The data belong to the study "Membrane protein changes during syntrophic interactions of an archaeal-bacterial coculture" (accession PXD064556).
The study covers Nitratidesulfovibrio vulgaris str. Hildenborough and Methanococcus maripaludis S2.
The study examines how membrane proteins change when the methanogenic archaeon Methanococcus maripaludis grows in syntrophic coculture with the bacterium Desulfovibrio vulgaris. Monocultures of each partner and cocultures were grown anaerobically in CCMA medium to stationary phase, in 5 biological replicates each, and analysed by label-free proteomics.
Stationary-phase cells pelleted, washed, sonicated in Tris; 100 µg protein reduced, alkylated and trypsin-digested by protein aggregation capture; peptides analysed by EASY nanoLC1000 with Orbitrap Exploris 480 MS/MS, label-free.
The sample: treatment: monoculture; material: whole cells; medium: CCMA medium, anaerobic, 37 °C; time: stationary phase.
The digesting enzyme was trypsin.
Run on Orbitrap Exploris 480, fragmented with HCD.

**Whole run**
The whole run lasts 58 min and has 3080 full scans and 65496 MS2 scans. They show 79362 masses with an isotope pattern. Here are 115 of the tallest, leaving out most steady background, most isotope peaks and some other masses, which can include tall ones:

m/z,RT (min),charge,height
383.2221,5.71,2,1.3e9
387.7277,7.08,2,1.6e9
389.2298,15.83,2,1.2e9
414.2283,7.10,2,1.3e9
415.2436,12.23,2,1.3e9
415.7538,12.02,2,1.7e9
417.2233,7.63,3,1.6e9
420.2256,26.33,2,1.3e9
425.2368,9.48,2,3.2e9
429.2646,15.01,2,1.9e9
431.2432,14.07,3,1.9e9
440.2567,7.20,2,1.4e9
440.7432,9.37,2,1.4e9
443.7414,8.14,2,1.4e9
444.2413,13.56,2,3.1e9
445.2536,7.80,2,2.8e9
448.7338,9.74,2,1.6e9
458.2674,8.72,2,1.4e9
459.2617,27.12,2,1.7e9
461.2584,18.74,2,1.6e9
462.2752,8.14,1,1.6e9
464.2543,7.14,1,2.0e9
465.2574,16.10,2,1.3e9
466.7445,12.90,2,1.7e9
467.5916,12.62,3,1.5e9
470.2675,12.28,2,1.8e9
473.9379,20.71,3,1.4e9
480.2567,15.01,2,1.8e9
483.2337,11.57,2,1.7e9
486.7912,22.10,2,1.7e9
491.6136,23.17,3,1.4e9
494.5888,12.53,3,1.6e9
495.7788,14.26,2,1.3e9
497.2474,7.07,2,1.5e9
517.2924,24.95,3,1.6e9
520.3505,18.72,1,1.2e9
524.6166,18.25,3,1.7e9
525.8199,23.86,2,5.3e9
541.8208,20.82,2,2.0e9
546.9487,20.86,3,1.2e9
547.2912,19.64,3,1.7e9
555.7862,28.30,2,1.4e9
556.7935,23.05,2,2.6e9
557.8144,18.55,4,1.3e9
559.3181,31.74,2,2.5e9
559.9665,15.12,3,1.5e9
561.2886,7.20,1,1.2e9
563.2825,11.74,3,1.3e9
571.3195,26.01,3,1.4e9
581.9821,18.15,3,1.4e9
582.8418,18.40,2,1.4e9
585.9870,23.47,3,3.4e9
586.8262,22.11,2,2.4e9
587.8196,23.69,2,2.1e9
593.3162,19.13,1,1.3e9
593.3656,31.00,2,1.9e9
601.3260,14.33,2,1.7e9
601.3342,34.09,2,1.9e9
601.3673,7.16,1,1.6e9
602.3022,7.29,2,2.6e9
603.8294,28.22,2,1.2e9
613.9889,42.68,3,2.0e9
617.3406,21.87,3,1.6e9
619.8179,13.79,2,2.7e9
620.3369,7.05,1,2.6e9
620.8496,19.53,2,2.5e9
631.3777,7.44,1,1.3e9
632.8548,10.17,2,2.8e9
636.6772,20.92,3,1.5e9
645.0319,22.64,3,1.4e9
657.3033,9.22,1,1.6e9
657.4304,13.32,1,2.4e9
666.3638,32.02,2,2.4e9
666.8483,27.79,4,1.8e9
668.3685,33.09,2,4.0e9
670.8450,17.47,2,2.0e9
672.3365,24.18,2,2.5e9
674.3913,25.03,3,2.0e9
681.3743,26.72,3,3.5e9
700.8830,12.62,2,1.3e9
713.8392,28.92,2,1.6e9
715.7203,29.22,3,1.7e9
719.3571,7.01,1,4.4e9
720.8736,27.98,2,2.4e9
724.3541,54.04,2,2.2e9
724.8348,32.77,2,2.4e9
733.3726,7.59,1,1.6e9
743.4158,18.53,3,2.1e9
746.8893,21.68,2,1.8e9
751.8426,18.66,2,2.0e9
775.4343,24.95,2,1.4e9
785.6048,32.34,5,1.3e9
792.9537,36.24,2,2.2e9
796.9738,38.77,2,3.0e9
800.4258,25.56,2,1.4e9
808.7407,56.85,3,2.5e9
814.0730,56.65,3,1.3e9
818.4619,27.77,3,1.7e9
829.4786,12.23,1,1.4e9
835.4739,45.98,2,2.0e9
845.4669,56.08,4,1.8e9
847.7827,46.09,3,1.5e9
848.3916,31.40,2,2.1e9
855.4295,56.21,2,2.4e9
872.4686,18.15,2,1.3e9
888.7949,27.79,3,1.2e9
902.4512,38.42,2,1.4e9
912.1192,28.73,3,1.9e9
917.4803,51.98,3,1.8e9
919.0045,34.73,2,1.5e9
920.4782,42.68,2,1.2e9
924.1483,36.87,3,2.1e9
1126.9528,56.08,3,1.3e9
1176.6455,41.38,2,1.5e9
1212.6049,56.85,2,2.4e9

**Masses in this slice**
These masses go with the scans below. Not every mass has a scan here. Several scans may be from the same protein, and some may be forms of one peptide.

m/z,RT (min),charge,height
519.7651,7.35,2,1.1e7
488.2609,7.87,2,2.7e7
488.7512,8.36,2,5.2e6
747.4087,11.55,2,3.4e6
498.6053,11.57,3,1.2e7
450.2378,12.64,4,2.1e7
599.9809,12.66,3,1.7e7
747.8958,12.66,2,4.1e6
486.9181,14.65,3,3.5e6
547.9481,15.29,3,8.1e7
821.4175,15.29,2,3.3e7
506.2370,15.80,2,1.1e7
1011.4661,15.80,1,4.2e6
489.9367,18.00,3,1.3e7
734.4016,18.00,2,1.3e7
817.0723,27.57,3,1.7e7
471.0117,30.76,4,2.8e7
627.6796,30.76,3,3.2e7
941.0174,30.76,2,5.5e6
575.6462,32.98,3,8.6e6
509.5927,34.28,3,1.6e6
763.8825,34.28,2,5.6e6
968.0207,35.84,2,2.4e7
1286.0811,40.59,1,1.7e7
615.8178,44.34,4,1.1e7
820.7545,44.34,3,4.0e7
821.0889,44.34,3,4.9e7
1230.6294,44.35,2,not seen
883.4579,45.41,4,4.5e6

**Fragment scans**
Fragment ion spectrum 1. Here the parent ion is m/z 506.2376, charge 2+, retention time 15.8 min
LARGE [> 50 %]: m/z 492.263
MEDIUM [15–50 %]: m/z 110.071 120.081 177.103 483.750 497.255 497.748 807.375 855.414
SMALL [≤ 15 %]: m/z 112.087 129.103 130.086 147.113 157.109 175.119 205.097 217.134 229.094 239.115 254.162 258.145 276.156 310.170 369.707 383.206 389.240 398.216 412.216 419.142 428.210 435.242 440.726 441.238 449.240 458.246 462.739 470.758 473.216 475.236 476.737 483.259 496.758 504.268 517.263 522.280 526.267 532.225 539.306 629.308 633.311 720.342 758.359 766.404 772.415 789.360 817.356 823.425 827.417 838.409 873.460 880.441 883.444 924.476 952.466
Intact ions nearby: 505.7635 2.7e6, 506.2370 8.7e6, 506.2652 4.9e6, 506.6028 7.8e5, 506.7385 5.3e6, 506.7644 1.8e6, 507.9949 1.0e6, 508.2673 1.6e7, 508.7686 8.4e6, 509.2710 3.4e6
Candidate: GFSSEDIEK
Certainty: 0.99
From: GTP cyclohydrolase MptA (mptA, Q6M183)
Interpreted peaks: 147.113 = y1; 276.156 = y2; 389.240 = y3; 504.268 = y4; 633.311 = y5; 720.342 = y6; 807.375 = y7; 205.097 = b2; 129.103 = y1-H2O; 130.086 = y1-NH3; 258.145 = y2-H2O; 789.360 = y7-H2O; 177.103 = a2; 419.142 = int. SSED; 120.081 = imm(F)

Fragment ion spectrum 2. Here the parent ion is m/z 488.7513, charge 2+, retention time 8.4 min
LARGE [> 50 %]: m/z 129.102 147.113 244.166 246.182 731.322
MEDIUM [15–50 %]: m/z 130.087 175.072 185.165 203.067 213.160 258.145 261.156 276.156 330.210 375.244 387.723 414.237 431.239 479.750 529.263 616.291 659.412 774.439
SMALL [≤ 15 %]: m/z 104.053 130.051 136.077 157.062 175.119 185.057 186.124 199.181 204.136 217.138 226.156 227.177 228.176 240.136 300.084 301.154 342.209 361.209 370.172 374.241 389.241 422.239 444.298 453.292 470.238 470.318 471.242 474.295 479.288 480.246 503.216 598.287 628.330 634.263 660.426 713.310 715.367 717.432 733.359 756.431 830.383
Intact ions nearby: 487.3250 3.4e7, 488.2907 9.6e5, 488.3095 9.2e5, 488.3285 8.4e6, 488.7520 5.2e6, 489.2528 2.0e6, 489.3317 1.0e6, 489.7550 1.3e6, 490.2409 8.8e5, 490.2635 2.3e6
Candidate: DSN(deam)GKIDVK
Certainty: 0.99
From: GTP cyclohydrolase MptA (mptA, Q6M183)
Interpreted peaks: 147.113 = y1; 246.182 = y2; 361.209 = y3; 474.295 = y4; 659.412 = y6; 330.210 = y6++; 774.439 = y7; 387.723 = y7++; 431.239 = y8++; 203.067 = b2; 503.216 = b5; 616.291 = b6; 731.322 = b7; 830.383 = b8; 129.102 = y1-H2O; 130.087 = y1-NH3; 756.431 = y7-H2O; 422.239 = y8-H2O++; 185.057 = b2-H2O; 300.084 = b3-H2O; 598.287 = b6-H2O; 713.310 = b7-H2O; 175.072 = a2; 479.750 = precursor-H2O++; 186.124 = int. GK; 301.154 = int. N(deam)GK; 414.237 = int. N(deam)GKI

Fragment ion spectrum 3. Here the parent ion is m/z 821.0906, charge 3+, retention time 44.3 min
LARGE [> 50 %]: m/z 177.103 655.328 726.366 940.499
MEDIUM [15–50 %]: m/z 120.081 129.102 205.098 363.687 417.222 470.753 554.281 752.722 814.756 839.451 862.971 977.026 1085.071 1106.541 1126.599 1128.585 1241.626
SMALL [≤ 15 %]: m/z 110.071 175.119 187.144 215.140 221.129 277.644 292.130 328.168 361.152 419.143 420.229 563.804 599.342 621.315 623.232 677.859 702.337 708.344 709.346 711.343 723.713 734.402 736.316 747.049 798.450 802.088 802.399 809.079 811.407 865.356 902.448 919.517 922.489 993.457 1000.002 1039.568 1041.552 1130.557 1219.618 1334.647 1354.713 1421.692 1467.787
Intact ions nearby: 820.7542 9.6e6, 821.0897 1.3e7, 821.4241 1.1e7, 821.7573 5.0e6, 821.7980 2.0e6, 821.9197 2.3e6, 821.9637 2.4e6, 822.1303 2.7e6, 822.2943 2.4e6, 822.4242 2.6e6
Candidate: GFSSEDIEKILDSVTIATHNQR selected as M+1
Certainty: 0.99
From: GTP cyclohydrolase MptA (mptA, Q6M183)
Interpreted peaks: 175.119 = y1; 417.222 = y3; 554.281 = y4; 277.644 = y4++; 655.328 = y5; 328.168 = y5++; 726.366 = y6; 363.687 = y6++; 839.451 = y7; 420.229 = y7++; 940.499 = y8; 470.753 = y8++; 1039.568 = y9; 1126.599 = y10; 563.804 = y10++; 1241.626 = y11; 621.315 = y11++; 1354.713 = y12; 677.859 = y12++; 1467.787 = y13; 734.402 = y13++; 798.450 = y14++; 862.971 = y15++; 919.517 = y16++; 977.026 = y17++; 1041.552 = y18++; 1085.071 = y19++; 723.713 = y19+++; 1128.585 = y20++; 752.722 = y20+++; 205.098 = b2; 292.130 = b3; 623.232 = b6; 736.316 = b7; 865.356 = b8; 993.457 = b9; 1106.541 = b10; 1219.618 = b11; 1334.647 = b12; 1421.692 = b13; 711.343 = b13++; 811.407 = b15++; 709.346 = y6-NH3; 922.489 = y8-H2O; 361.152 = b4-H2O; 702.337 = b13-H2O++; 802.399 = b15-H2O++; 177.103 = a2; 814.756 = precursor-H2O+++; 187.144 = int. TI-CO; 215.140 = int. TI; 419.143 = int. SSED; 110.071 = imm(H); 120.081 = imm(F)

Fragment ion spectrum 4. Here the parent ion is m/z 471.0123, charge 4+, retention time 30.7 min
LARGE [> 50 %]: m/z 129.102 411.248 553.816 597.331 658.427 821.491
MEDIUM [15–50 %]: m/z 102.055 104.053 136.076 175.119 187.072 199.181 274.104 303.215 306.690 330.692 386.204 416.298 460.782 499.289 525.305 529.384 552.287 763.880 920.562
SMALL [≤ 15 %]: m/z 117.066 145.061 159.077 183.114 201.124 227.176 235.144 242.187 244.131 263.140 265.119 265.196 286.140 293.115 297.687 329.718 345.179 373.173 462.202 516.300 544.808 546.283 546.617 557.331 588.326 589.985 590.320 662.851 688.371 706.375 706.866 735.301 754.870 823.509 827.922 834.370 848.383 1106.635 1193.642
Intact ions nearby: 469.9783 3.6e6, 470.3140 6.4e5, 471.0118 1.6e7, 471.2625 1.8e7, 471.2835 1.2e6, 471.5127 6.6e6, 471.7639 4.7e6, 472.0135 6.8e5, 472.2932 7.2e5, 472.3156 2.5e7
Candidate: IIKDSMSGEVYELLKR
Certainty: 0.99
From: GTP cyclohydrolase MptA (mptA, Q6M183)
Interpreted peaks: 175.119 = y1; 303.215 = y2; 416.298 = y3; 529.384 = y4; 265.196 = y4++; 658.427 = y5; 329.718 = y5++; 821.491 = y6; 411.248 = y6++; 920.562 = y7; 460.782 = y7++; 525.305 = y8++; 1106.635 = y9; 553.816 = y9++; 1193.642 = y10; 597.331 = y10++; 662.851 = y11++; 706.375 = y12++; 763.880 = y13++; 827.922 = y14++; 552.287 = y14+++; 589.985 = y15+++; 227.176 = b2; 557.331 = b5; 688.371 = b6; 516.300 = y8-H2O++; 544.808 = y9-H2O++; 588.326 = y10-H2O++; 754.870 = y13-H2O++; 199.181 = a2; 117.066 = int. SG-CO; 145.061 = int. SG; 159.077 = int. GE-CO; 187.072 = int. GE; 235.144 = int. VY-CO; 242.187 = int. IK; 244.131 = int. KD; 263.140 = int. VY; 265.119 = int. YE-CO; 274.104 = int. SGE; 286.140 = int. GEV; 293.115 = int. YE; 373.173 = int. SGEV; 462.202 = int. KDSM; 102.055 = imm(E); 104.053 = imm(M); 136.076 = imm(Y); 590.320 = y15+++ isotope

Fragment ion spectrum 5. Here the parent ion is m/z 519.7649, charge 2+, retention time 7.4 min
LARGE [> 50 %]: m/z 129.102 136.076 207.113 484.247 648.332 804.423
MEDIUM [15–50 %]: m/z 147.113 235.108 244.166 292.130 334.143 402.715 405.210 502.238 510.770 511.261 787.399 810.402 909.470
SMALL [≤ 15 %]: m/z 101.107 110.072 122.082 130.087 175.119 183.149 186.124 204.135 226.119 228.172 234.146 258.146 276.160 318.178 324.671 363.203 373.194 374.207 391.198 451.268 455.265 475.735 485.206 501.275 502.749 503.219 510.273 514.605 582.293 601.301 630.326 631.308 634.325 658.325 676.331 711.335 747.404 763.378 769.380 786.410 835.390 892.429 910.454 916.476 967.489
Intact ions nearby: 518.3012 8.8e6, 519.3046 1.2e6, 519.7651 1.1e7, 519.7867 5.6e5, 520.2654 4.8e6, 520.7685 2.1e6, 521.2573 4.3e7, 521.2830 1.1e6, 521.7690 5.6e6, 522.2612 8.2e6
Candidate: AYGVKDSNGK
Certainty: 0.99
From: GTP cyclohydrolase MptA (mptA, Q6M183)
Interpreted peaks: 147.113 = y1; 204.135 = y2; 318.178 = y3; 405.210 = y4; 648.332 = y6; 324.671 = y6++; 747.404 = y7; 374.207 = y7++; 804.423 = y8; 402.715 = y8++; 967.489 = y9; 484.247 = y9++; 235.108 = b2; 292.130 = b3; 391.198 = b4; 634.325 = b6; 835.390 = b8; 129.102 = y1-H2O; 130.087 = y1-NH3; 186.124 = y2-H2O; 630.326 = y6-H2O; 631.308 = y6-NH3; 786.410 = y8-H2O; 787.399 = y8-NH3; 475.735 = y9-NH3++; 207.113 = a2; 363.203 = a4; 228.172 = int. VK; 101.107 = imm(K); 136.076 = imm(Y)

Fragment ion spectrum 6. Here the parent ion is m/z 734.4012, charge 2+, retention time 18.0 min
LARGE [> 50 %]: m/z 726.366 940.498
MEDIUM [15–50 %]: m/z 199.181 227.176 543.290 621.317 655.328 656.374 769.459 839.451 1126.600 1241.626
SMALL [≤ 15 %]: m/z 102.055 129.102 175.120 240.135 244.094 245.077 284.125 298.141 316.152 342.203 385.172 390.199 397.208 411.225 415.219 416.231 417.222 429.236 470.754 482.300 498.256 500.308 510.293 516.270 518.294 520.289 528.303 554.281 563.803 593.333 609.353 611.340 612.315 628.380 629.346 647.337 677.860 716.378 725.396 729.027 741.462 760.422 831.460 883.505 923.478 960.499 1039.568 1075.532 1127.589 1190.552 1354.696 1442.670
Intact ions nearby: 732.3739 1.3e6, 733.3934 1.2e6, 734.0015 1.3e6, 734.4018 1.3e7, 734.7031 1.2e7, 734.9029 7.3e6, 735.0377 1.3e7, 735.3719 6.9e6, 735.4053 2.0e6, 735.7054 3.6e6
Candidate: ILDSVTIATHNQR
Certainty: 0.99
From: GTP cyclohydrolase MptA (mptA, Q6M183)
Interpreted peaks: 175.120 = y1; 417.222 = y3; 554.281 = y4; 655.328 = y5; 726.366 = y6; 839.451 = y7; 940.498 = y8; 470.754 = y8++; 1039.568 = y9; 520.289 = y9++; 1126.600 = y10; 563.803 = y10++; 1241.626 = y11; 621.317 = y11++; 677.860 = y12++; 227.176 = b2; 342.203 = b3; 429.236 = b4; 528.303 = b5; 629.346 = b6; 923.478 = y8-NH3; 612.315 = y11-H2O++; 411.225 = b4-H2O; 510.293 = b5-H2O; 611.340 = b6-H2O; 199.181 = a2; 500.308 = a5; 725.396 = precursor-H2O++; 298.141 = int. LDS-H2O; 316.152 = int. LDS; 415.219 = int. LDSV
Likely also present: TRDGIIINEDDEAIEKKNE (3+, m/z 734.70): 390.199 = y3; 518.294 = y4; 543.290 = b5; 647.337 = y5; 656.374 = b6; 760.422 = y6; 769.459 = b7; 831.460 = y7; 883.505 = b8; 960.499 = y8; 1075.532 = y9; 1190.552 = y10; 1442.670 = b13

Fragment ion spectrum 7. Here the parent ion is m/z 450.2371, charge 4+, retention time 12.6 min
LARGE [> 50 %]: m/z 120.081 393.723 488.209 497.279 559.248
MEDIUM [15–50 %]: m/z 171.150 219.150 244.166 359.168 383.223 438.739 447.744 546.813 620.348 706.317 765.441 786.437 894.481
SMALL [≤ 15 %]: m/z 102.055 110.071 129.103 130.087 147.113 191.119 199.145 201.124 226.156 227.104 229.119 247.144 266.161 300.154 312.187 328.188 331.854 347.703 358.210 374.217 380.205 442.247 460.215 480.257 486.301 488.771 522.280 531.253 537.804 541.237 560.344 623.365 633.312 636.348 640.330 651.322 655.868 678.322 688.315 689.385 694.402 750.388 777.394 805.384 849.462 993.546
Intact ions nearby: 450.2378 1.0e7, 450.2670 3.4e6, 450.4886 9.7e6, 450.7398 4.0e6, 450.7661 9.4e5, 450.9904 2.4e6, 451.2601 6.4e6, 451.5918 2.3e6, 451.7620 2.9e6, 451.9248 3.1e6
Candidate: RSDEAFVVEAAHKNPK
Certainty: 0.99
From: GTP cyclohydrolase MptA (mptA, Q6M183)
Interpreted peaks: 147.113 = y1; 244.166 = y2; 358.210 = y3; 486.301 = y4; 623.365 = y5; 312.187 = y5++; 694.402 = y6; 347.703 = y6++; 765.441 = y7; 383.223 = y7++; 894.481 = y8; 447.744 = y8++; 993.546 = y9; 497.279 = y9++; 331.854 = y9+++; 546.813 = y10++; 620.348 = y11++; 655.868 = y12++; 359.168 = b3; 488.209 = b4; 559.248 = b5; 706.317 = b6; 805.384 = b7; 129.103 = y1-H2O; 130.087 = y1-NH3; 226.156 = y2-H2O; 438.739 = y8-H2O++; 537.804 = y10-H2O++; 541.237 = b5-H2O; 460.215 = a4; 531.253 = a5; 678.322 = a6; 777.394 = a7; 171.150 = int. VV-CO; 199.145 = int. VV; 201.124 = int. VE-CO; 219.150 = int. FV-CO; 229.119 = int. VE; 247.144 = int. FV; 266.161 = int. HK; 300.154 = int. VEA; 328.188 = int. VVE; 380.205 = int. HKN; 102.055 = imm(E); 110.071 = imm(H); 120.081 = imm(F)

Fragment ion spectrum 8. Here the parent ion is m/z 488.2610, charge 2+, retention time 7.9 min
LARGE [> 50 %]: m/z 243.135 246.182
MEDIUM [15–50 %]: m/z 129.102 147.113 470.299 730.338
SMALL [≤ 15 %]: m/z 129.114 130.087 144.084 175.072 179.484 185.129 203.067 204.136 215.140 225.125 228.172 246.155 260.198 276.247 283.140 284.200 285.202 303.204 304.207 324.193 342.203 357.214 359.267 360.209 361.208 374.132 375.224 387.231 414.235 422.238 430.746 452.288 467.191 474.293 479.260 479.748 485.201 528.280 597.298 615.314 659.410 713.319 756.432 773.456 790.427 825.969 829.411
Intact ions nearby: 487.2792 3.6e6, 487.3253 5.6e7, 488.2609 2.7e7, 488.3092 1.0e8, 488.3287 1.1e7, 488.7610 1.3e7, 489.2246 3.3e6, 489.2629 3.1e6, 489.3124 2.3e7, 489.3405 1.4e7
Against scan 2, this peptide measures about 0.98 Da lighter. Recurring here: scan 2's b2, y1, y2, y3, y4 and y6. Shifted by that mass, divided by the ion's charge: scan 2's b6 to 615.314, b7 to 730.338, b8 to 829.411, y7 to 773.456, y7++ to 387.231.
Candidate: DSNGKIDVK
Certainty: 0.99
From: GTP cyclohydrolase MptA (mptA, Q6M183)
Interpreted peaks: 147.113 = y1; 246.182 = y2; 361.208 = y3; 474.293 = y4; 659.410 = y6; 773.456 = y7; 387.231 = y7++; 430.746 = y8++; 203.067 = b2; 374.132 = b4; 615.314 = b6; 730.338 = b7; 829.411 = b8; 129.102 = y1-H2O; 130.087 = y1-NH3; 228.172 = y2-H2O; 756.432 = y7-NH3; 422.238 = y8-NH3++; 485.201 = b5-NH3; 597.298 = b6-H2O; 713.319 = b7-NH3; 175.072 = a2; 479.260 = precursor-H2O++; 479.748 = precursor-NH3++; 357.214 = int. KID; 414.235 = int. GKID

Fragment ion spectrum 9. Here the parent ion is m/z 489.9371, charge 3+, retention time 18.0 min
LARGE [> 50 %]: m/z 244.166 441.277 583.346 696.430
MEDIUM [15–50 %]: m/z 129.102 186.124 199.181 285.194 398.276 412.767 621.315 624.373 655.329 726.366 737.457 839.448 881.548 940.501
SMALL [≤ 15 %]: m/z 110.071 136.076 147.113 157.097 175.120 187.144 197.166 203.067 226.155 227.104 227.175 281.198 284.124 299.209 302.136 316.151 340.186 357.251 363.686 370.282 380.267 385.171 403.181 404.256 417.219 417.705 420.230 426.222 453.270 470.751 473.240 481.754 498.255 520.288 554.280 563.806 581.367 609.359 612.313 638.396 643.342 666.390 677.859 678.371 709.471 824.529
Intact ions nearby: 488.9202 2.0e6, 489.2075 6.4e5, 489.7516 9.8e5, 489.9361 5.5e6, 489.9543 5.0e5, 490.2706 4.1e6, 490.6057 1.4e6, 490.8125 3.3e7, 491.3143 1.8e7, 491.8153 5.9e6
The same neutral mass as scan 6, at another charge and at about the same time. The peaks in common include that scan's y6, y7, y8, y8++, y9++, y10++, y11++ and y12++.
Candidate: ILDSVTIATHNQR
Certainty: 0.99
From: GTP cyclohydrolase MptA (mptA, Q6M183)
Interpreted peaks: 175.120 = y1; 417.219 = y3; 554.280 = y4; 655.329 = y5; 726.366 = y6; 363.686 = y6++; 839.448 = y7; 420.230 = y7++; 940.501 = y8; 470.751 = y8++; 520.288 = y9++; 563.806 = y10++; 621.315 = y11++; 677.859 = y12++; 227.175 = b2; 612.313 = y11-H2O++; 199.181 = a2; 284.124 = int. DSV-H2O; 302.136 = int. DSV; 316.151 = int. LDS; 403.181 = int. DSVT; 110.071 = imm(H)
Likely also present: VGKLPEIPK (2+, m/z 490.81): 147.113 = y1; 157.097 = b2; 244.166 = y2; 285.194 = b3; 357.251 = y3; 398.276 = b4; 583.346 = y5; 624.373 = b6; 696.430 = y6; 737.457 = b7; 824.529 = y7; 881.548 = y8

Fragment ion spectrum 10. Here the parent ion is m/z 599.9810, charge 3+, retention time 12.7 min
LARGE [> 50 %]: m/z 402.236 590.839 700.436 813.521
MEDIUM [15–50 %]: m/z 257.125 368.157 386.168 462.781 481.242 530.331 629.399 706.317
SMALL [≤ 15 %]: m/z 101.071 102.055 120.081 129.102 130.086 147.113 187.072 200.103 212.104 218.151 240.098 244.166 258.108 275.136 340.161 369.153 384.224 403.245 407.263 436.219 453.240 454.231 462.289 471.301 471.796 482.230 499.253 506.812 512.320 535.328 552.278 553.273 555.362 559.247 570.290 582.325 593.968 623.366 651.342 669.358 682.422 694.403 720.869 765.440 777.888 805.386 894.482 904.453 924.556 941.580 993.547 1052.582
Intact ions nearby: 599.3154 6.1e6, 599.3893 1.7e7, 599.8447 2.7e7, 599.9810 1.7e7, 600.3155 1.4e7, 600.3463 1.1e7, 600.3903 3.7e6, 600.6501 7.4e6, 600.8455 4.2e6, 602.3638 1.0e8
The same neutral mass as scan 7, at another charge and at about the same time. The peaks in common include scan 7's b7, y1, y2, y5, y6, y7, y8 and y9.
Candidate: RSDEAFVVEAAHKNPK
Certainty: 0.90
From: GTP cyclohydrolase MptA (mptA, Q6M183)
Interpreted peaks: 147.113 = y1; 244.166 = y2; 623.366 = y5; 694.403 = y6; 765.440 = y7; 894.482 = y8; 993.547 = y9; 559.247 = b5; 706.317 = b6; 805.386 = b7; 904.453 = b8; 720.869 = b13++; 777.888 = b14++; 129.102 = y1-H2O; 130.086 = y1-NH3; 102.055 = imm(E); 120.081 = imm(F)

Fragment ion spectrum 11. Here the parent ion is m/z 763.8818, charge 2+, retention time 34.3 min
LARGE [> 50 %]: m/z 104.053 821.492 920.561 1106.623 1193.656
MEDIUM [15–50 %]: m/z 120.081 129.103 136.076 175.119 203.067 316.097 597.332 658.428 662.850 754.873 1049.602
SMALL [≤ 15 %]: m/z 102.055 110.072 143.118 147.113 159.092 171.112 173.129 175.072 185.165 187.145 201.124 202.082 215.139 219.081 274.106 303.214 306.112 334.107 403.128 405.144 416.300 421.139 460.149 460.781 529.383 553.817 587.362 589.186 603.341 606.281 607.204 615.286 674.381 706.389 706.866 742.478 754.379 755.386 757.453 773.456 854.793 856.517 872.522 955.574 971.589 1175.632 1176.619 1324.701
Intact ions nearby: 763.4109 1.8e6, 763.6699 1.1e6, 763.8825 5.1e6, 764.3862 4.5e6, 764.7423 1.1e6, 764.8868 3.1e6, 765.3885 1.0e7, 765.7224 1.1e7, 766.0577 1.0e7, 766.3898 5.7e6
Against scan 4, the neutral mass is about 354.27 Da lighter. The peaks in common include that scan's y6, y7, y7++, y9, y9++, y10, y10++ and y11++. Shifted by that mass: scan 4's b6 to 334.107 (b3 here).
Candidate: DSMSGEVYELLKR
Certainty: 0.99
From: GTP cyclohydrolase MptA (mptA, Q6M183)
Interpreted peaks: 175.119 = y1; 303.214 = y2; 416.300 = y3; 529.383 = y4; 658.428 = y5; 821.492 = y6; 920.561 = y7; 460.781 = y7++; 1049.602 = y8; 1106.623 = y9; 553.817 = y9++; 1193.656 = y10; 597.332 = y10++; 1324.701 = y11; 662.850 = y11++; 203.067 = b2; 334.107 = b3; 421.139 = b4; 607.204 = b6; 1176.619 = y10-NH3; 316.097 = b3-H2O; 403.128 = b4-H2O; 460.149 = b5-H2O; 175.072 = a2; 306.112 = a3; 754.873 = precursor-H2O++; 219.081 = int. SM; 274.106 = int. SGE; 405.144 = int. MSGE; 102.055 = imm(E); 104.053 = imm(M); 136.076 = imm(Y)

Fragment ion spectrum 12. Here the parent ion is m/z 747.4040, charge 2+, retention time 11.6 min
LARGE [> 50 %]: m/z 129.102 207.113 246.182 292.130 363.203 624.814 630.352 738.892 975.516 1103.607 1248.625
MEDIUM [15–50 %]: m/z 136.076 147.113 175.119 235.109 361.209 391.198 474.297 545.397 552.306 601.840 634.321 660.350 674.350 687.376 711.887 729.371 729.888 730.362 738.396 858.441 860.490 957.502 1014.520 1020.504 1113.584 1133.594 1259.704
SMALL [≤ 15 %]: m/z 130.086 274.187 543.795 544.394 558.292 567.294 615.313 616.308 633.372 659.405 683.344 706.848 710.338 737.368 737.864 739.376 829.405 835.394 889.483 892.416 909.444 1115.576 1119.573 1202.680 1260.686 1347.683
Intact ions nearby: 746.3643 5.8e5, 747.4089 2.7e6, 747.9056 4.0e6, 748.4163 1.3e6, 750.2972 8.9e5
Relative to scan 5, the neutral mass is about 455.28 Da heavier. The peaks in common include that scan's b2, b3, b4, b6, b8 and y1. Moved by the same mass, divided by the ion's charge: that scan's y2 to 659.405 (y6 here), y4 to 860.490 (y8 here), y6 to 1103.607 (y10 here), y6++ to 552.306 (y10++ here), y7 to 1202.680 (y11 here).
Candidate: AYGVKDSNGKIDVK
Certainty: 0.99
From: GTP cyclohydrolase MptA (mptA, Q6M183)
Interpreted peaks: 147.113 = y1; 246.182 = y2; 361.209 = y3; 474.297 = y4; 659.405 = y6; 860.490 = y8; 975.516 = y9; 1103.607 = y10; 552.306 = y10++; 1202.680 = y11; 601.840 = y11++; 1259.704 = y12; 630.352 = y12++; 711.887 = y13++; 235.109 = b2; 292.130 = b3; 391.198 = b4; 634.321 = b6; 835.394 = b8; 892.416 = b9; 1020.504 = b10; 1133.594 = b11; 1248.625 = b12; 624.814 = b12++; 1347.683 = b13; 674.350 = b13++; 129.102 = y1-H2O; 130.086 = y1-NH3; 957.502 = y9-H2O; 543.795 = y10-NH3++; 616.308 = b6-H2O; 1115.576 = b11-H2O; 558.292 = b11-H2O++; 207.113 = a2; 363.203 = a4; 738.396 = precursor-H2O++; 738.892 = precursor-NH3++; 136.076 = imm(Y)

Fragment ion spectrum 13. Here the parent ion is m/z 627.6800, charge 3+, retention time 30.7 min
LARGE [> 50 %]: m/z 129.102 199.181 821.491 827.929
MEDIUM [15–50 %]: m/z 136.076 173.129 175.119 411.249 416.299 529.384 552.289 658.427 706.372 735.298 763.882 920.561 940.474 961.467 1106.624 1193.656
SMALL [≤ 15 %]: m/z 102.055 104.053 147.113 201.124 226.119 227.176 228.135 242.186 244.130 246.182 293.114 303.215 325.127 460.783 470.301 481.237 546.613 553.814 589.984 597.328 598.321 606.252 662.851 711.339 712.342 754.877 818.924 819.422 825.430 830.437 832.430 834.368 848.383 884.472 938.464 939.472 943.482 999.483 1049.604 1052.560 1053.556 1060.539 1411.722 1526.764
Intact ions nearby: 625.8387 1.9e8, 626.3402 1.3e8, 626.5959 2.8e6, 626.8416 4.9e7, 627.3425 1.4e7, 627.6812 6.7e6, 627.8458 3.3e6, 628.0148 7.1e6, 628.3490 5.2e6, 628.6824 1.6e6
The same neutral mass as scan 4, in a different charge state and at about the same time. Shared peaks include that scan's y10, y10++, y11++, y12++, y13++, y14++, y14+++ and y15+++.
Candidate: IIKDSMSGEVYELLKR
Certainty: 0.99
From: GTP cyclohydrolase MptA (mptA, Q6M183)
Interpreted peaks: 175.119 = y1; 303.215 = y2; 416.299 = y3; 529.384 = y4; 658.427 = y5; 821.491 = y6; 411.249 = y6++; 920.561 = y7; 460.783 = y7++; 1049.604 = y8; 1106.624 = y9; 553.814 = y9++; 1193.656 = y10; 597.328 = y10++; 662.851 = y11++; 1411.722 = y12; 706.372 = y12++; 1526.764 = y13; 763.882 = y13++; 827.929 = y14++; 552.289 = y14+++; 884.472 = y15++; 589.984 = y15+++; 227.176 = b2; 470.301 = b4; 832.430 = b8; 961.467 = b9; 481.237 = b9++; 1060.539 = b10; 754.877 = y13-H2O++; 818.924 = y14-H2O++; 819.422 = y14-NH3++; 199.181 = a2; 242.186 = int. IK; 244.130 = int. KD; 293.114 = int. YE; 102.055 = imm(E); 104.053 = imm(M); 136.076 = imm(Y)

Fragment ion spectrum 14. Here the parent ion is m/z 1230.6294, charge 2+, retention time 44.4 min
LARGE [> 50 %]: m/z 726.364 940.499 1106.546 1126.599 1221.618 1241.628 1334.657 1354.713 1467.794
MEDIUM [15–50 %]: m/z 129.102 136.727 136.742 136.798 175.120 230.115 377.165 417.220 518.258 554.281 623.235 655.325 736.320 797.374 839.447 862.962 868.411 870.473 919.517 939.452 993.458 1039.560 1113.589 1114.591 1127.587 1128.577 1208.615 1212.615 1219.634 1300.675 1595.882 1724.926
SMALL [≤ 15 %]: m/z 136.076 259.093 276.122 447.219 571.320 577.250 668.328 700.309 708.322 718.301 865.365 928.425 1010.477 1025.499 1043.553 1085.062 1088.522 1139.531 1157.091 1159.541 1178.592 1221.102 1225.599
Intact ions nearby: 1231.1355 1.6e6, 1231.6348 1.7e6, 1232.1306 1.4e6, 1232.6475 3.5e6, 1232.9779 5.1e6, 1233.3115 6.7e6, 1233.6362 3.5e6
Against scan 9, this peptide measures about 992.45 Da heavier. The peaks in common include that scan's y1, y3, y4, y5, y6, y7 and y8. Moved by the same mass: scan 9's b2 to 1219.634 (b11 here).
Candidate: GFSSEDIEKILDSVTIATHNQR
Certainty: 0.99
From: GTP cyclohydrolase MptA (mptA, Q6M183)
Interpreted peaks: 175.120 = y1; 417.220 = y3; 554.281 = y4; 655.325 = y5; 726.364 = y6; 839.447 = y7; 940.499 = y8; 1039.560 = y9; 1126.599 = y10; 1241.628 = y11; 1354.713 = y12; 1467.794 = y13; 1595.882 = y14; 1724.926 = y15; 862.962 = y15++; 919.517 = y16++; 1085.062 = y19++; 1128.577 = y20++; 623.235 = b6; 736.320 = b7; 865.365 = b8; 993.458 = b9; 1106.546 = b10; 1219.634 = b11; 1334.657 = b12; 718.301 = b7-H2O; 1088.522 = b10-H2O; 708.322 = a7; 1221.618 = precursor-H2O++

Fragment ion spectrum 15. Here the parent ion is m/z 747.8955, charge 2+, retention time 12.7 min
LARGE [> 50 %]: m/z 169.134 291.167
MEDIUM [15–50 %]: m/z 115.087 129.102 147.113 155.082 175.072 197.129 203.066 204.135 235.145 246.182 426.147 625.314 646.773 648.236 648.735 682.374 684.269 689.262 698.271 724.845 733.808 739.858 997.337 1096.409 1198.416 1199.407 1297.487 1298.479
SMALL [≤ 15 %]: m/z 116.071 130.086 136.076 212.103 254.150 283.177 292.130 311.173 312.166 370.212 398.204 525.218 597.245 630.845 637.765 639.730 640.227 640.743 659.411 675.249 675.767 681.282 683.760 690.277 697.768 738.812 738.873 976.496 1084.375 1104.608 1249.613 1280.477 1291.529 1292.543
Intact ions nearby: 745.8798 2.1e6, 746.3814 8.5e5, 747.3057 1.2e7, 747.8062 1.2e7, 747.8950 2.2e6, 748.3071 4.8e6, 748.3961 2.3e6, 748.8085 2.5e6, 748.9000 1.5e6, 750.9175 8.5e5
Relative to scan 12, this peptide measures about 0.98 Da heavier. Shared peaks include scan 12's b3, y1, y2 and y6. Shifted by that mass, divided by the ion's charge: that scan's b12 to 1249.613, b12++ to 625.314, y9 to 976.496, y12++ to 630.845.
Candidate: AYGVKDSN(deam)GKIDVK
Certainty: 0.85
Close rivals: none of these (confidence 0.15)
From: GTP cyclohydrolase MptA (mptA, Q6M183)
Interpreted peaks: 147.113 = y1; 246.182 = y2; 659.411 = y6; 976.496 = y9; 630.845 = y12++; 292.130 = b3; 1249.613 = b12; 625.314 = b12++; 129.102 = y1-H2O; 130.086 = y1-NH3; 136.076 = imm(Y)

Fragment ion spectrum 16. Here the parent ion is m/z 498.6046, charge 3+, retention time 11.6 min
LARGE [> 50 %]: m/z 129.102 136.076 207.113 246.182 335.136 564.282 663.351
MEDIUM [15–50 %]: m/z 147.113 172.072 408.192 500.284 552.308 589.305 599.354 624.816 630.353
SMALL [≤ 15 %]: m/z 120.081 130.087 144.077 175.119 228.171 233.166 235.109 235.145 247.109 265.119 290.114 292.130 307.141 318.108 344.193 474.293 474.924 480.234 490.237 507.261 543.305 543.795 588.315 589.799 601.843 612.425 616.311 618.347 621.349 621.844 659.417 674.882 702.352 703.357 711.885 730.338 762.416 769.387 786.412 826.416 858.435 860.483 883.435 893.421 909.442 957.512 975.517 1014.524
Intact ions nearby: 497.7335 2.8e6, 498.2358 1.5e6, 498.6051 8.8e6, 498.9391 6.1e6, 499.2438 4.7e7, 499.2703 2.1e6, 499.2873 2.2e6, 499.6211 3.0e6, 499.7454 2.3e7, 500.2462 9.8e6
The same neutral mass as scan 12, at another charge and at about the same time. Recurring here: that scan's y2, y4, y8, y9, y10++, y11++, y12++ and y13++.
Candidate: AYGVKDSNGKIDVK
Certainty: 0.99
From: GTP cyclohydrolase MptA (mptA, Q6M183)
Interpreted peaks: 147.113 = y1; 246.182 = y2; 474.293 = y4; 860.483 = y8; 975.517 = y9; 552.308 = y10++; 601.843 = y11++; 630.353 = y12++; 711.885 = y13++; 474.924 = y13+++; 235.109 = b2; 292.130 = b3; 624.816 = b12++; 129.102 = y1-H2O; 130.087 = y1-NH3; 228.171 = y2-H2O; 543.305 = y10-H2O++; 543.795 = y10-NH3++; 621.349 = y12-H2O++; 621.844 = y12-NH3++; 616.311 = b6-H2O; 207.113 = a2; 136.076 = imm(Y)
Likely also present: NGYVGVGM(ox)GK (2+, m/z 499.24): 172.072 = b2; 335.136 = b3; 408.192 = y4; 507.261 = y5; 564.282 = y6; 663.351 = y7; 826.416 = y8; 883.435 = y9

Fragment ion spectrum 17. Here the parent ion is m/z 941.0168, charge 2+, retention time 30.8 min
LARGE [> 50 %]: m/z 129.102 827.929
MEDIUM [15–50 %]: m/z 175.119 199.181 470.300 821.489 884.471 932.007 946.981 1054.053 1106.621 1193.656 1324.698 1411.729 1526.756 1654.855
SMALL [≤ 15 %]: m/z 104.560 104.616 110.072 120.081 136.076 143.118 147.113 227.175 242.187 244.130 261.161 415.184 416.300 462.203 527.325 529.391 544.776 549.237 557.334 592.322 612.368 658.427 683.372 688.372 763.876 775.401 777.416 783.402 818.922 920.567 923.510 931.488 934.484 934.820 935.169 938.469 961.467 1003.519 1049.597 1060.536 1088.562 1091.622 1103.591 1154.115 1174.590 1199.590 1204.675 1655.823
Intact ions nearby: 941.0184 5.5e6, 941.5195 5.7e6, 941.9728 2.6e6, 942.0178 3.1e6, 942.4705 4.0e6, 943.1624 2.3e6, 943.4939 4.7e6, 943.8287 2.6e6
The same neutral mass as scan 13, in a different charge state and at about the same time. The peaks in common include scan 13's y8, y9, y10, y12, y13, y13++, y14++ and y15++.
Candidate: IIKDSMSGEVYELLKR
Certainty: 0.99
From: GTP cyclohydrolase MptA (mptA, Q6M183)
Interpreted peaks: 175.119 = y1; 416.300 = y3; 658.427 = y5; 821.489 = y6; 920.567 = y7; 1049.597 = y8; 1106.621 = y9; 1193.656 = y10; 1324.698 = y11; 1411.729 = y12; 1526.756 = y13; 763.876 = y13++; 1654.855 = y14; 827.929 = y14++; 884.471 = y15++; 227.175 = b2; 470.300 = b4; 557.334 = b5; 688.372 = b6; 775.401 = b7; 961.467 = b9; 1060.536 = b10; 818.922 = y14-H2O++; 199.181 = a2; 932.007 = precursor-H2O++; 242.187 = int. IK; 244.130 = int. KD; 462.203 = int. KDSM; 136.076 = imm(Y)

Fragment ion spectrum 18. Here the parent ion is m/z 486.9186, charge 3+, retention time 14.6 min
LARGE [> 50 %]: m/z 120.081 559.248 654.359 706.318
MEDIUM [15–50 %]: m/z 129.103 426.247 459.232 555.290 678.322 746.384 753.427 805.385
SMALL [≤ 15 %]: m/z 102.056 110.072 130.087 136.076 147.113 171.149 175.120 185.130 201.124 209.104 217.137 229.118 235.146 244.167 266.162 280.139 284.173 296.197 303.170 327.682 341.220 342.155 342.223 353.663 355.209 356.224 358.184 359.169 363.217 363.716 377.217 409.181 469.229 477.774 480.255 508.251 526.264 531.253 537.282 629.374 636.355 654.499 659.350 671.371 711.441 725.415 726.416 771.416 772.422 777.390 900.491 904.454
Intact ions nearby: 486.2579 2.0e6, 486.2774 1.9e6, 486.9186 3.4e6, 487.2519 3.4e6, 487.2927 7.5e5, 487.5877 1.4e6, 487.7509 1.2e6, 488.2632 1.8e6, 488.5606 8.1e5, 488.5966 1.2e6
Compared with scan 7, the neutral mass is about 339.19 Da lighter. Shared peaks include that scan's b3, b5, b6, b7 and y1. Shifted by that mass: scan 7's y5 to 284.173 (y2 here), y6 to 355.209 (y3 here), y7 to 426.247 (y4 here), y8 to 555.290 (y5 here), y9 to 654.359 (y6 here).
Candidate: RSDEAFVVEAAHK
Certainty: 0.99
From: GTP cyclohydrolase MptA (mptA, Q6M183)
Interpreted peaks: 147.113 = y1; 284.173 = y2; 355.209 = y3; 426.247 = y4; 555.290 = y5; 654.359 = y6; 327.682 = y6++; 753.427 = y7; 377.217 = y7++; 900.491 = y8; 359.169 = b3; 559.248 = b5; 706.318 = b6; 353.663 = b6++; 805.385 = b7; 904.454 = b8; 129.103 = y1-H2O; 130.087 = y1-NH3; 266.162 = y2-H2O; 537.282 = y5-H2O; 508.251 = b9-H2O++; 531.253 = a5; 678.322 = a6; 777.390 = a7; 201.124 = int. VE-CO; 209.104 = int. AH; 229.118 = int. VE; 280.139 = int. AAH; 409.181 = int. EAAH; 102.056 = imm(E); 110.072 = imm(H); 120.081 = imm(F)

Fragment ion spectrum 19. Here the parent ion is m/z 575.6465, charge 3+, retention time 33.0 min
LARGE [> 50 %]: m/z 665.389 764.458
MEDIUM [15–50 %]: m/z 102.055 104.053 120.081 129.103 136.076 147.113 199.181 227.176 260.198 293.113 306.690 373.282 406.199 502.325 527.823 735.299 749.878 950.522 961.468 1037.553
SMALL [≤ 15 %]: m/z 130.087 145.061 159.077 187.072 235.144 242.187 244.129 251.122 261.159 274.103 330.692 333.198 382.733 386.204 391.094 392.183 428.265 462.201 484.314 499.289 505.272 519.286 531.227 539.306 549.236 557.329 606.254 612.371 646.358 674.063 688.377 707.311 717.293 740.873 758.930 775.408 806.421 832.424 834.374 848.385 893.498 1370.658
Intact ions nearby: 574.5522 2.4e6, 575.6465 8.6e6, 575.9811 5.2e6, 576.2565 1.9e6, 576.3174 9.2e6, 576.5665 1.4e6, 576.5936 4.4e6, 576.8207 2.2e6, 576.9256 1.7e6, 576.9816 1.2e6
Relative to scan 13, the neutral mass is about 156.10 Da lighter. Shared peaks include that scan's b2, b8 and b9. Moved by the same mass: that scan's y2 to 147.113 (y1 here), y3 to 260.198 (y2 here), y4 to 373.282 (y3 here), y5 to 502.325 (y4 here), y6 to 665.389 (y5 here).
Candidate: IIKDSMSGEVYELLK
Certainty: 0.99
From: GTP cyclohydrolase MptA (mptA, Q6M183)
Interpreted peaks: 147.113 = y1; 260.198 = y2; 373.282 = y3; 502.325 = y4; 665.389 = y5; 333.198 = y5++; 764.458 = y6; 382.733 = y6++; 893.498 = y7; 950.522 = y8; 1037.553 = y9; 519.286 = y9++; 1370.658 = y12; 749.878 = y13++; 806.421 = y14++; 227.176 = b2; 557.329 = b5; 688.377 = b6; 775.408 = b7; 832.424 = b8; 961.468 = b9; 129.103 = y1-H2O; 130.087 = y1-NH3; 242.187 = y2-H2O; 484.314 = y4-H2O; 740.873 = y13-H2O++; 199.181 = a2; 145.061 = int. SG; 159.077 = int. GE-CO; 187.072 = int. GE; 244.129 = int. KD; 274.103 = int. SGE; 293.113 = int. YE; 392.183 = int. EVY; 406.199 = int. YEL; 462.201 = int. KDSM; 102.055 = imm(E); 104.053 = imm(M); 136.076 = imm(Y)

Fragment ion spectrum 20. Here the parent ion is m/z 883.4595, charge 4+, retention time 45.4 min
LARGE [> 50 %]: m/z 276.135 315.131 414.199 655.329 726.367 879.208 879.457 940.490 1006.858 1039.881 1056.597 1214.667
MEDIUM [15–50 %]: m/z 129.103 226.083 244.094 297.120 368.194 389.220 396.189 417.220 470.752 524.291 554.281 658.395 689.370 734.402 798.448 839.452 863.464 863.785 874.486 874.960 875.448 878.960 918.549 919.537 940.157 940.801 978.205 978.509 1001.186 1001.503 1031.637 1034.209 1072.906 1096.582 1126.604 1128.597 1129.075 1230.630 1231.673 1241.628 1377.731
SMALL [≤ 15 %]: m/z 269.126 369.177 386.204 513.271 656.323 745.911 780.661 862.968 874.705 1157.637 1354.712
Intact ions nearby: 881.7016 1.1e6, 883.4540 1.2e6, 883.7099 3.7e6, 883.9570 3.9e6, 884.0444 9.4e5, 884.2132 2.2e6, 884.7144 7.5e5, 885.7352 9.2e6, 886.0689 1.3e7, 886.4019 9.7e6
Compared with scan 14, this peptide measures about 1070.56 Da heavier. Recurring here: that scan's y5, y6, y7, y8, y10, y11, y12 and y15++.
Candidate: ENAVVSLTEKGFSSEDIEKILDSVTIATHNQR
Certainty: 0.99
From: GTP cyclohydrolase MptA (mptA, Q6M183)
Interpreted peaks: 417.220 = y3; 554.281 = y4; 655.329 = y5; 726.367 = y6; 839.452 = y7; 940.490 = y8; 470.752 = y8++; 1126.604 = y10; 1241.628 = y11; 1354.712 = y12; 734.402 = y13++; 798.448 = y14++; 862.968 = y15++; 1230.630 = y22++; 863.464 = y23+++; 940.157 = y25+++; 1006.858 = y27+++; 1039.881 = y28+++; 1072.906 = y29+++; 1096.582 = y30+++; 244.094 = b2; 315.131 = b3; 414.199 = b4; 513.271 = b5; 1128.597 = b11; 269.126 = y4-NH3++; 226.083 = b2-H2O; 297.120 = b3-H2O; 396.189 = b4-H2O; 386.204 = a4; 878.960 = precursor-H2O++++; 879.208 = precursor-NH3++++; 879.457 = precursor-NH3++++ isotope

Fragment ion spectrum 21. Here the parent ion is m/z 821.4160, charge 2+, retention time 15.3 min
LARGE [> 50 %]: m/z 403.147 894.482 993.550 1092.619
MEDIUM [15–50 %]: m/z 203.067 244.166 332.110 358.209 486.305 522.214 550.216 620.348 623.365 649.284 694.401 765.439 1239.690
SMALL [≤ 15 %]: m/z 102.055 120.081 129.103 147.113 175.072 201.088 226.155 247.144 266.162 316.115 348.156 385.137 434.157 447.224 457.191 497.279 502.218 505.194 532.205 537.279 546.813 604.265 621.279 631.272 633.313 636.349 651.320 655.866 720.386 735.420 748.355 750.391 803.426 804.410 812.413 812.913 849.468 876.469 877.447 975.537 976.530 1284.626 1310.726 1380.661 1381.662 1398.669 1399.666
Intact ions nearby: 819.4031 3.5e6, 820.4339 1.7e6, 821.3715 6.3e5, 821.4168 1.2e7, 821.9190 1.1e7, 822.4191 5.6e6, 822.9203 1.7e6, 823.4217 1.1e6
Compared with scan 7, this peptide measures about 156.10 Da lighter. Recurring here: that scan's y6, y7, y8, y9, y9++, y10++, y11++ and y12++. Shifted by that mass: that scan's b3 to 203.067 (b2 here), b4 to 332.110 (b3 here), b5 to 403.147 (b4 here), b6 to 550.216 (b5 here), b7 to 649.284 (b6 here).
Candidate: SDEAFVVEAAHKNPK
Certainty: 0.99
From: GTP cyclohydrolase MptA (mptA, Q6M183)
Interpreted peaks: 147.113 = y1; 244.166 = y2; 358.209 = y3; 486.305 = y4; 623.365 = y5; 694.401 = y6; 765.439 = y7; 894.482 = y8; 993.550 = y9; 497.279 = y9++; 1092.619 = y10; 546.813 = y10++; 1239.690 = y11; 620.348 = y11++; 1310.726 = y12; 655.866 = y12++; 720.386 = y13++; 203.067 = b2; 332.110 = b3; 403.147 = b4; 550.216 = b5; 649.284 = b6; 748.355 = b7; 1284.626 = b12; 1398.669 = b13; 129.103 = y1-H2O; 226.155 = y2-H2O; 876.469 = y8-H2O; 877.447 = y8-NH3; 975.537 = y9-H2O; 976.530 = y9-NH3; 385.137 = b4-H2O; 532.205 = b5-H2O; 631.272 = b6-H2O; 1380.661 = b13-H2O; 175.072 = a2; 812.413 = precursor-H2O++; 201.088 = int. EA; 247.144 = int. FV; 266.162 = int. HK; 316.115 = int. DEA; 348.156 = int. EAF; 447.224 = int. EAFV; 102.055 = imm(E); 120.081 = imm(F); 812.913 = precursor-H2O++ isotope; 1381.662 = b13-H2O isotope; 1399.666 = b13 isotope

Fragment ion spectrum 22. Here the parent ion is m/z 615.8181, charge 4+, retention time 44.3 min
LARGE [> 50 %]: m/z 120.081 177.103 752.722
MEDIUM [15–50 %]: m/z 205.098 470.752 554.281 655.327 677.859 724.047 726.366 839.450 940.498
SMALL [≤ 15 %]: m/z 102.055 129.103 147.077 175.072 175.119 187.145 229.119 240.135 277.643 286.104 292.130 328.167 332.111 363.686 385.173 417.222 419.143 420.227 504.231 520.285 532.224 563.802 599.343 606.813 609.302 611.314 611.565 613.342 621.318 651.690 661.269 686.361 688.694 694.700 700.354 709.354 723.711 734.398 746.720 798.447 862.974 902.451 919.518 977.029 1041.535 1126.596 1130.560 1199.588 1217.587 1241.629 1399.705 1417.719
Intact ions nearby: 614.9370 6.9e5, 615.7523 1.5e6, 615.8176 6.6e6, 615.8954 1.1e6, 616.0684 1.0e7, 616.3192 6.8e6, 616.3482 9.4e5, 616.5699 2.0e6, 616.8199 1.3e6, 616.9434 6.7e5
The same neutral mass as scan 14, at another charge and at about the same time. Shared peaks include scan 14's y5, y6, y7, y8, y10, y11, y15++ and y16++.
Candidate: GFSSEDIEKILDSVTIATHNQR
Certainty: 0.99
From: GTP cyclohydrolase MptA (mptA, Q6M183)
Interpreted peaks: 175.119 = y1; 417.222 = y3; 554.281 = y4; 277.643 = y4++; 655.327 = y5; 328.167 = y5++; 726.366 = y6; 363.686 = y6++; 839.450 = y7; 420.227 = y7++; 940.498 = y8; 470.752 = y8++; 520.285 = y9++; 1126.596 = y10; 563.802 = y10++; 1241.629 = y11; 621.318 = y11++; 677.859 = y12++; 734.398 = y13++; 798.447 = y14++; 862.974 = y15++; 919.518 = y16++; 613.342 = y16+++; 977.029 = y17++; 651.690 = y17+++; 694.700 = y18+++; 723.711 = y19+++; 752.722 = y20+++; 205.098 = b2; 292.130 = b3; 177.103 = a2; 611.314 = precursor-H2O++++; 611.565 = precursor-NH3++++; 147.077 = int. SS-CO; 175.072 = int. SS; 229.119 = int. DI; 332.111 = int. SED; 419.143 = int. SSED; 102.055 = imm(E); 120.081 = imm(F); 724.047 = y19+++ isotope

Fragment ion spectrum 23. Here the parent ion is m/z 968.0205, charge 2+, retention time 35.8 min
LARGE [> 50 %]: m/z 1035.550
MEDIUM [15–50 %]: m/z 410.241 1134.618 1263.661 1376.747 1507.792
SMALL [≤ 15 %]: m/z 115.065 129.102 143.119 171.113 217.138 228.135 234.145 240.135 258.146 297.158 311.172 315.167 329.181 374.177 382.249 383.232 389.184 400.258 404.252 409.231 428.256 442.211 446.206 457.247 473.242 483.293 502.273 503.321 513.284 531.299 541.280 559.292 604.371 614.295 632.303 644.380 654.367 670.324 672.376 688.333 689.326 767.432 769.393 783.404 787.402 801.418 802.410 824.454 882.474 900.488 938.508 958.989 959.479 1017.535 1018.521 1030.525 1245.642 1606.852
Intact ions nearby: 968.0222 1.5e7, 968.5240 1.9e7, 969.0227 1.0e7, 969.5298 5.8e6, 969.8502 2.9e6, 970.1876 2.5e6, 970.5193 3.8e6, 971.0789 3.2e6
Candidate: GIGTVMIEVPNGYTVGISK
Certainty: 0.99
From: GTP cyclohydrolase MptA (mptA, Q6M183)
Interpreted peaks: 234.145 = y2; 404.252 = y4; 503.321 = y5; 604.371 = y6; 767.432 = y7; 824.454 = y8; 1035.550 = y10; 1134.618 = y11; 1263.661 = y12; 1376.747 = y13; 1507.792 = y14; 1606.852 = y15; 171.113 = b2; 228.135 = b3; 329.181 = b4; 428.256 = b5; 559.292 = b6; 672.376 = b7; 801.418 = b8; 900.488 = b9; 129.102 = y1-H2O; 1017.535 = y10-H2O; 1018.521 = y10-NH3; 1245.642 = y12-H2O; 311.172 = b4-H2O; 410.241 = b5-H2O; 541.280 = b6-H2O; 654.367 = b7-H2O; 783.404 = b8-H2O; 882.474 = b9-H2O; 143.119 = a2; 400.258 = a5; 531.299 = a6; 644.380 = a7; 240.135 = int. GTV-H2O; 258.146 = int. GTV; 374.177 = int. MIE; 389.184 = int. GTVM; 473.242 = int. VMIE; 632.303 = int. PNGYTV

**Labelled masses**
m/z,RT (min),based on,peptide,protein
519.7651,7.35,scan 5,AYGVKDSNGK,mptA
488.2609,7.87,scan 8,DSNGKIDVK,mptA
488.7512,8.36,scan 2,DSN(deam)GKIDVK,mptA
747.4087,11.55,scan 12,AYGVKDSNGKIDVK,mptA
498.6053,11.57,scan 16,AYGVKDSNGKIDVK,mptA
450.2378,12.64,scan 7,RSDEAFVVEAAHKNPK,mptA
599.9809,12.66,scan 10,RSDEAFVVEAAHKNPK,mptA
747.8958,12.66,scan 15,AYGVKDSN(deam)GKIDVK,mptA
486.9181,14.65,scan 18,RSDEAFVVEAAHK,mptA
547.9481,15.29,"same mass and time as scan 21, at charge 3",SDEAFVVEAAHKNPK,mptA
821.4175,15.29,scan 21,SDEAFVVEAAHKNPK,mptA
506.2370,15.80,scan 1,GFSSEDIEK,mptA
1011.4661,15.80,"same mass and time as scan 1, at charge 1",GFSSEDIEK,mptA
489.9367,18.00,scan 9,ILDSVTIATHNQR,mptA
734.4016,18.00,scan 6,ILDSVTIATHNQR,mptA
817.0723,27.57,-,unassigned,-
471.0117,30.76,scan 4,IIKDSMSGEVYELLKR,mptA
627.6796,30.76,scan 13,IIKDSMSGEVYELLKR,mptA
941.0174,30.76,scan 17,IIKDSMSGEVYELLKR,mptA
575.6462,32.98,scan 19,IIKDSMSGEVYELLK,mptA
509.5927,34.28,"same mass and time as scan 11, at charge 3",DSMSGEVYELLKR,mptA
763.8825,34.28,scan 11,DSMSGEVYELLKR,mptA
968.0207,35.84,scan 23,GIGTVMIEVPNGYTVGISK,mptA
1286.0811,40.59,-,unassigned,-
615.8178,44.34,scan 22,GFSSEDIEKILDSVTIATHNQR,mptA
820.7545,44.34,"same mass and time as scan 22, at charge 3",GFSSEDIEKILDSVTIATHNQR,mptA
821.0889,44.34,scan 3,GFSSEDIEKILDSVTIATHNQR selected as M+1,mptA
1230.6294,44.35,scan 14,GFSSEDIEKILDSVTIATHNQR,mptA
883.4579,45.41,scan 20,ENAVVSLTEKGFSSEDIEKILDSVTIATHNQR,mptA

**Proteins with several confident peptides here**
- Scans 1, 2, 3, 4, 5, 6, 7, 8, 9, 10, 11, 12, 13, 14, 15, 16, 17, 18, 19, 20, 21, 22 and 23: 14 peptides of GTP cyclohydrolase MptA (mptA, Q6M183). These scans cover residues 135-148, 170-220 and 224-254 of its 315 residues.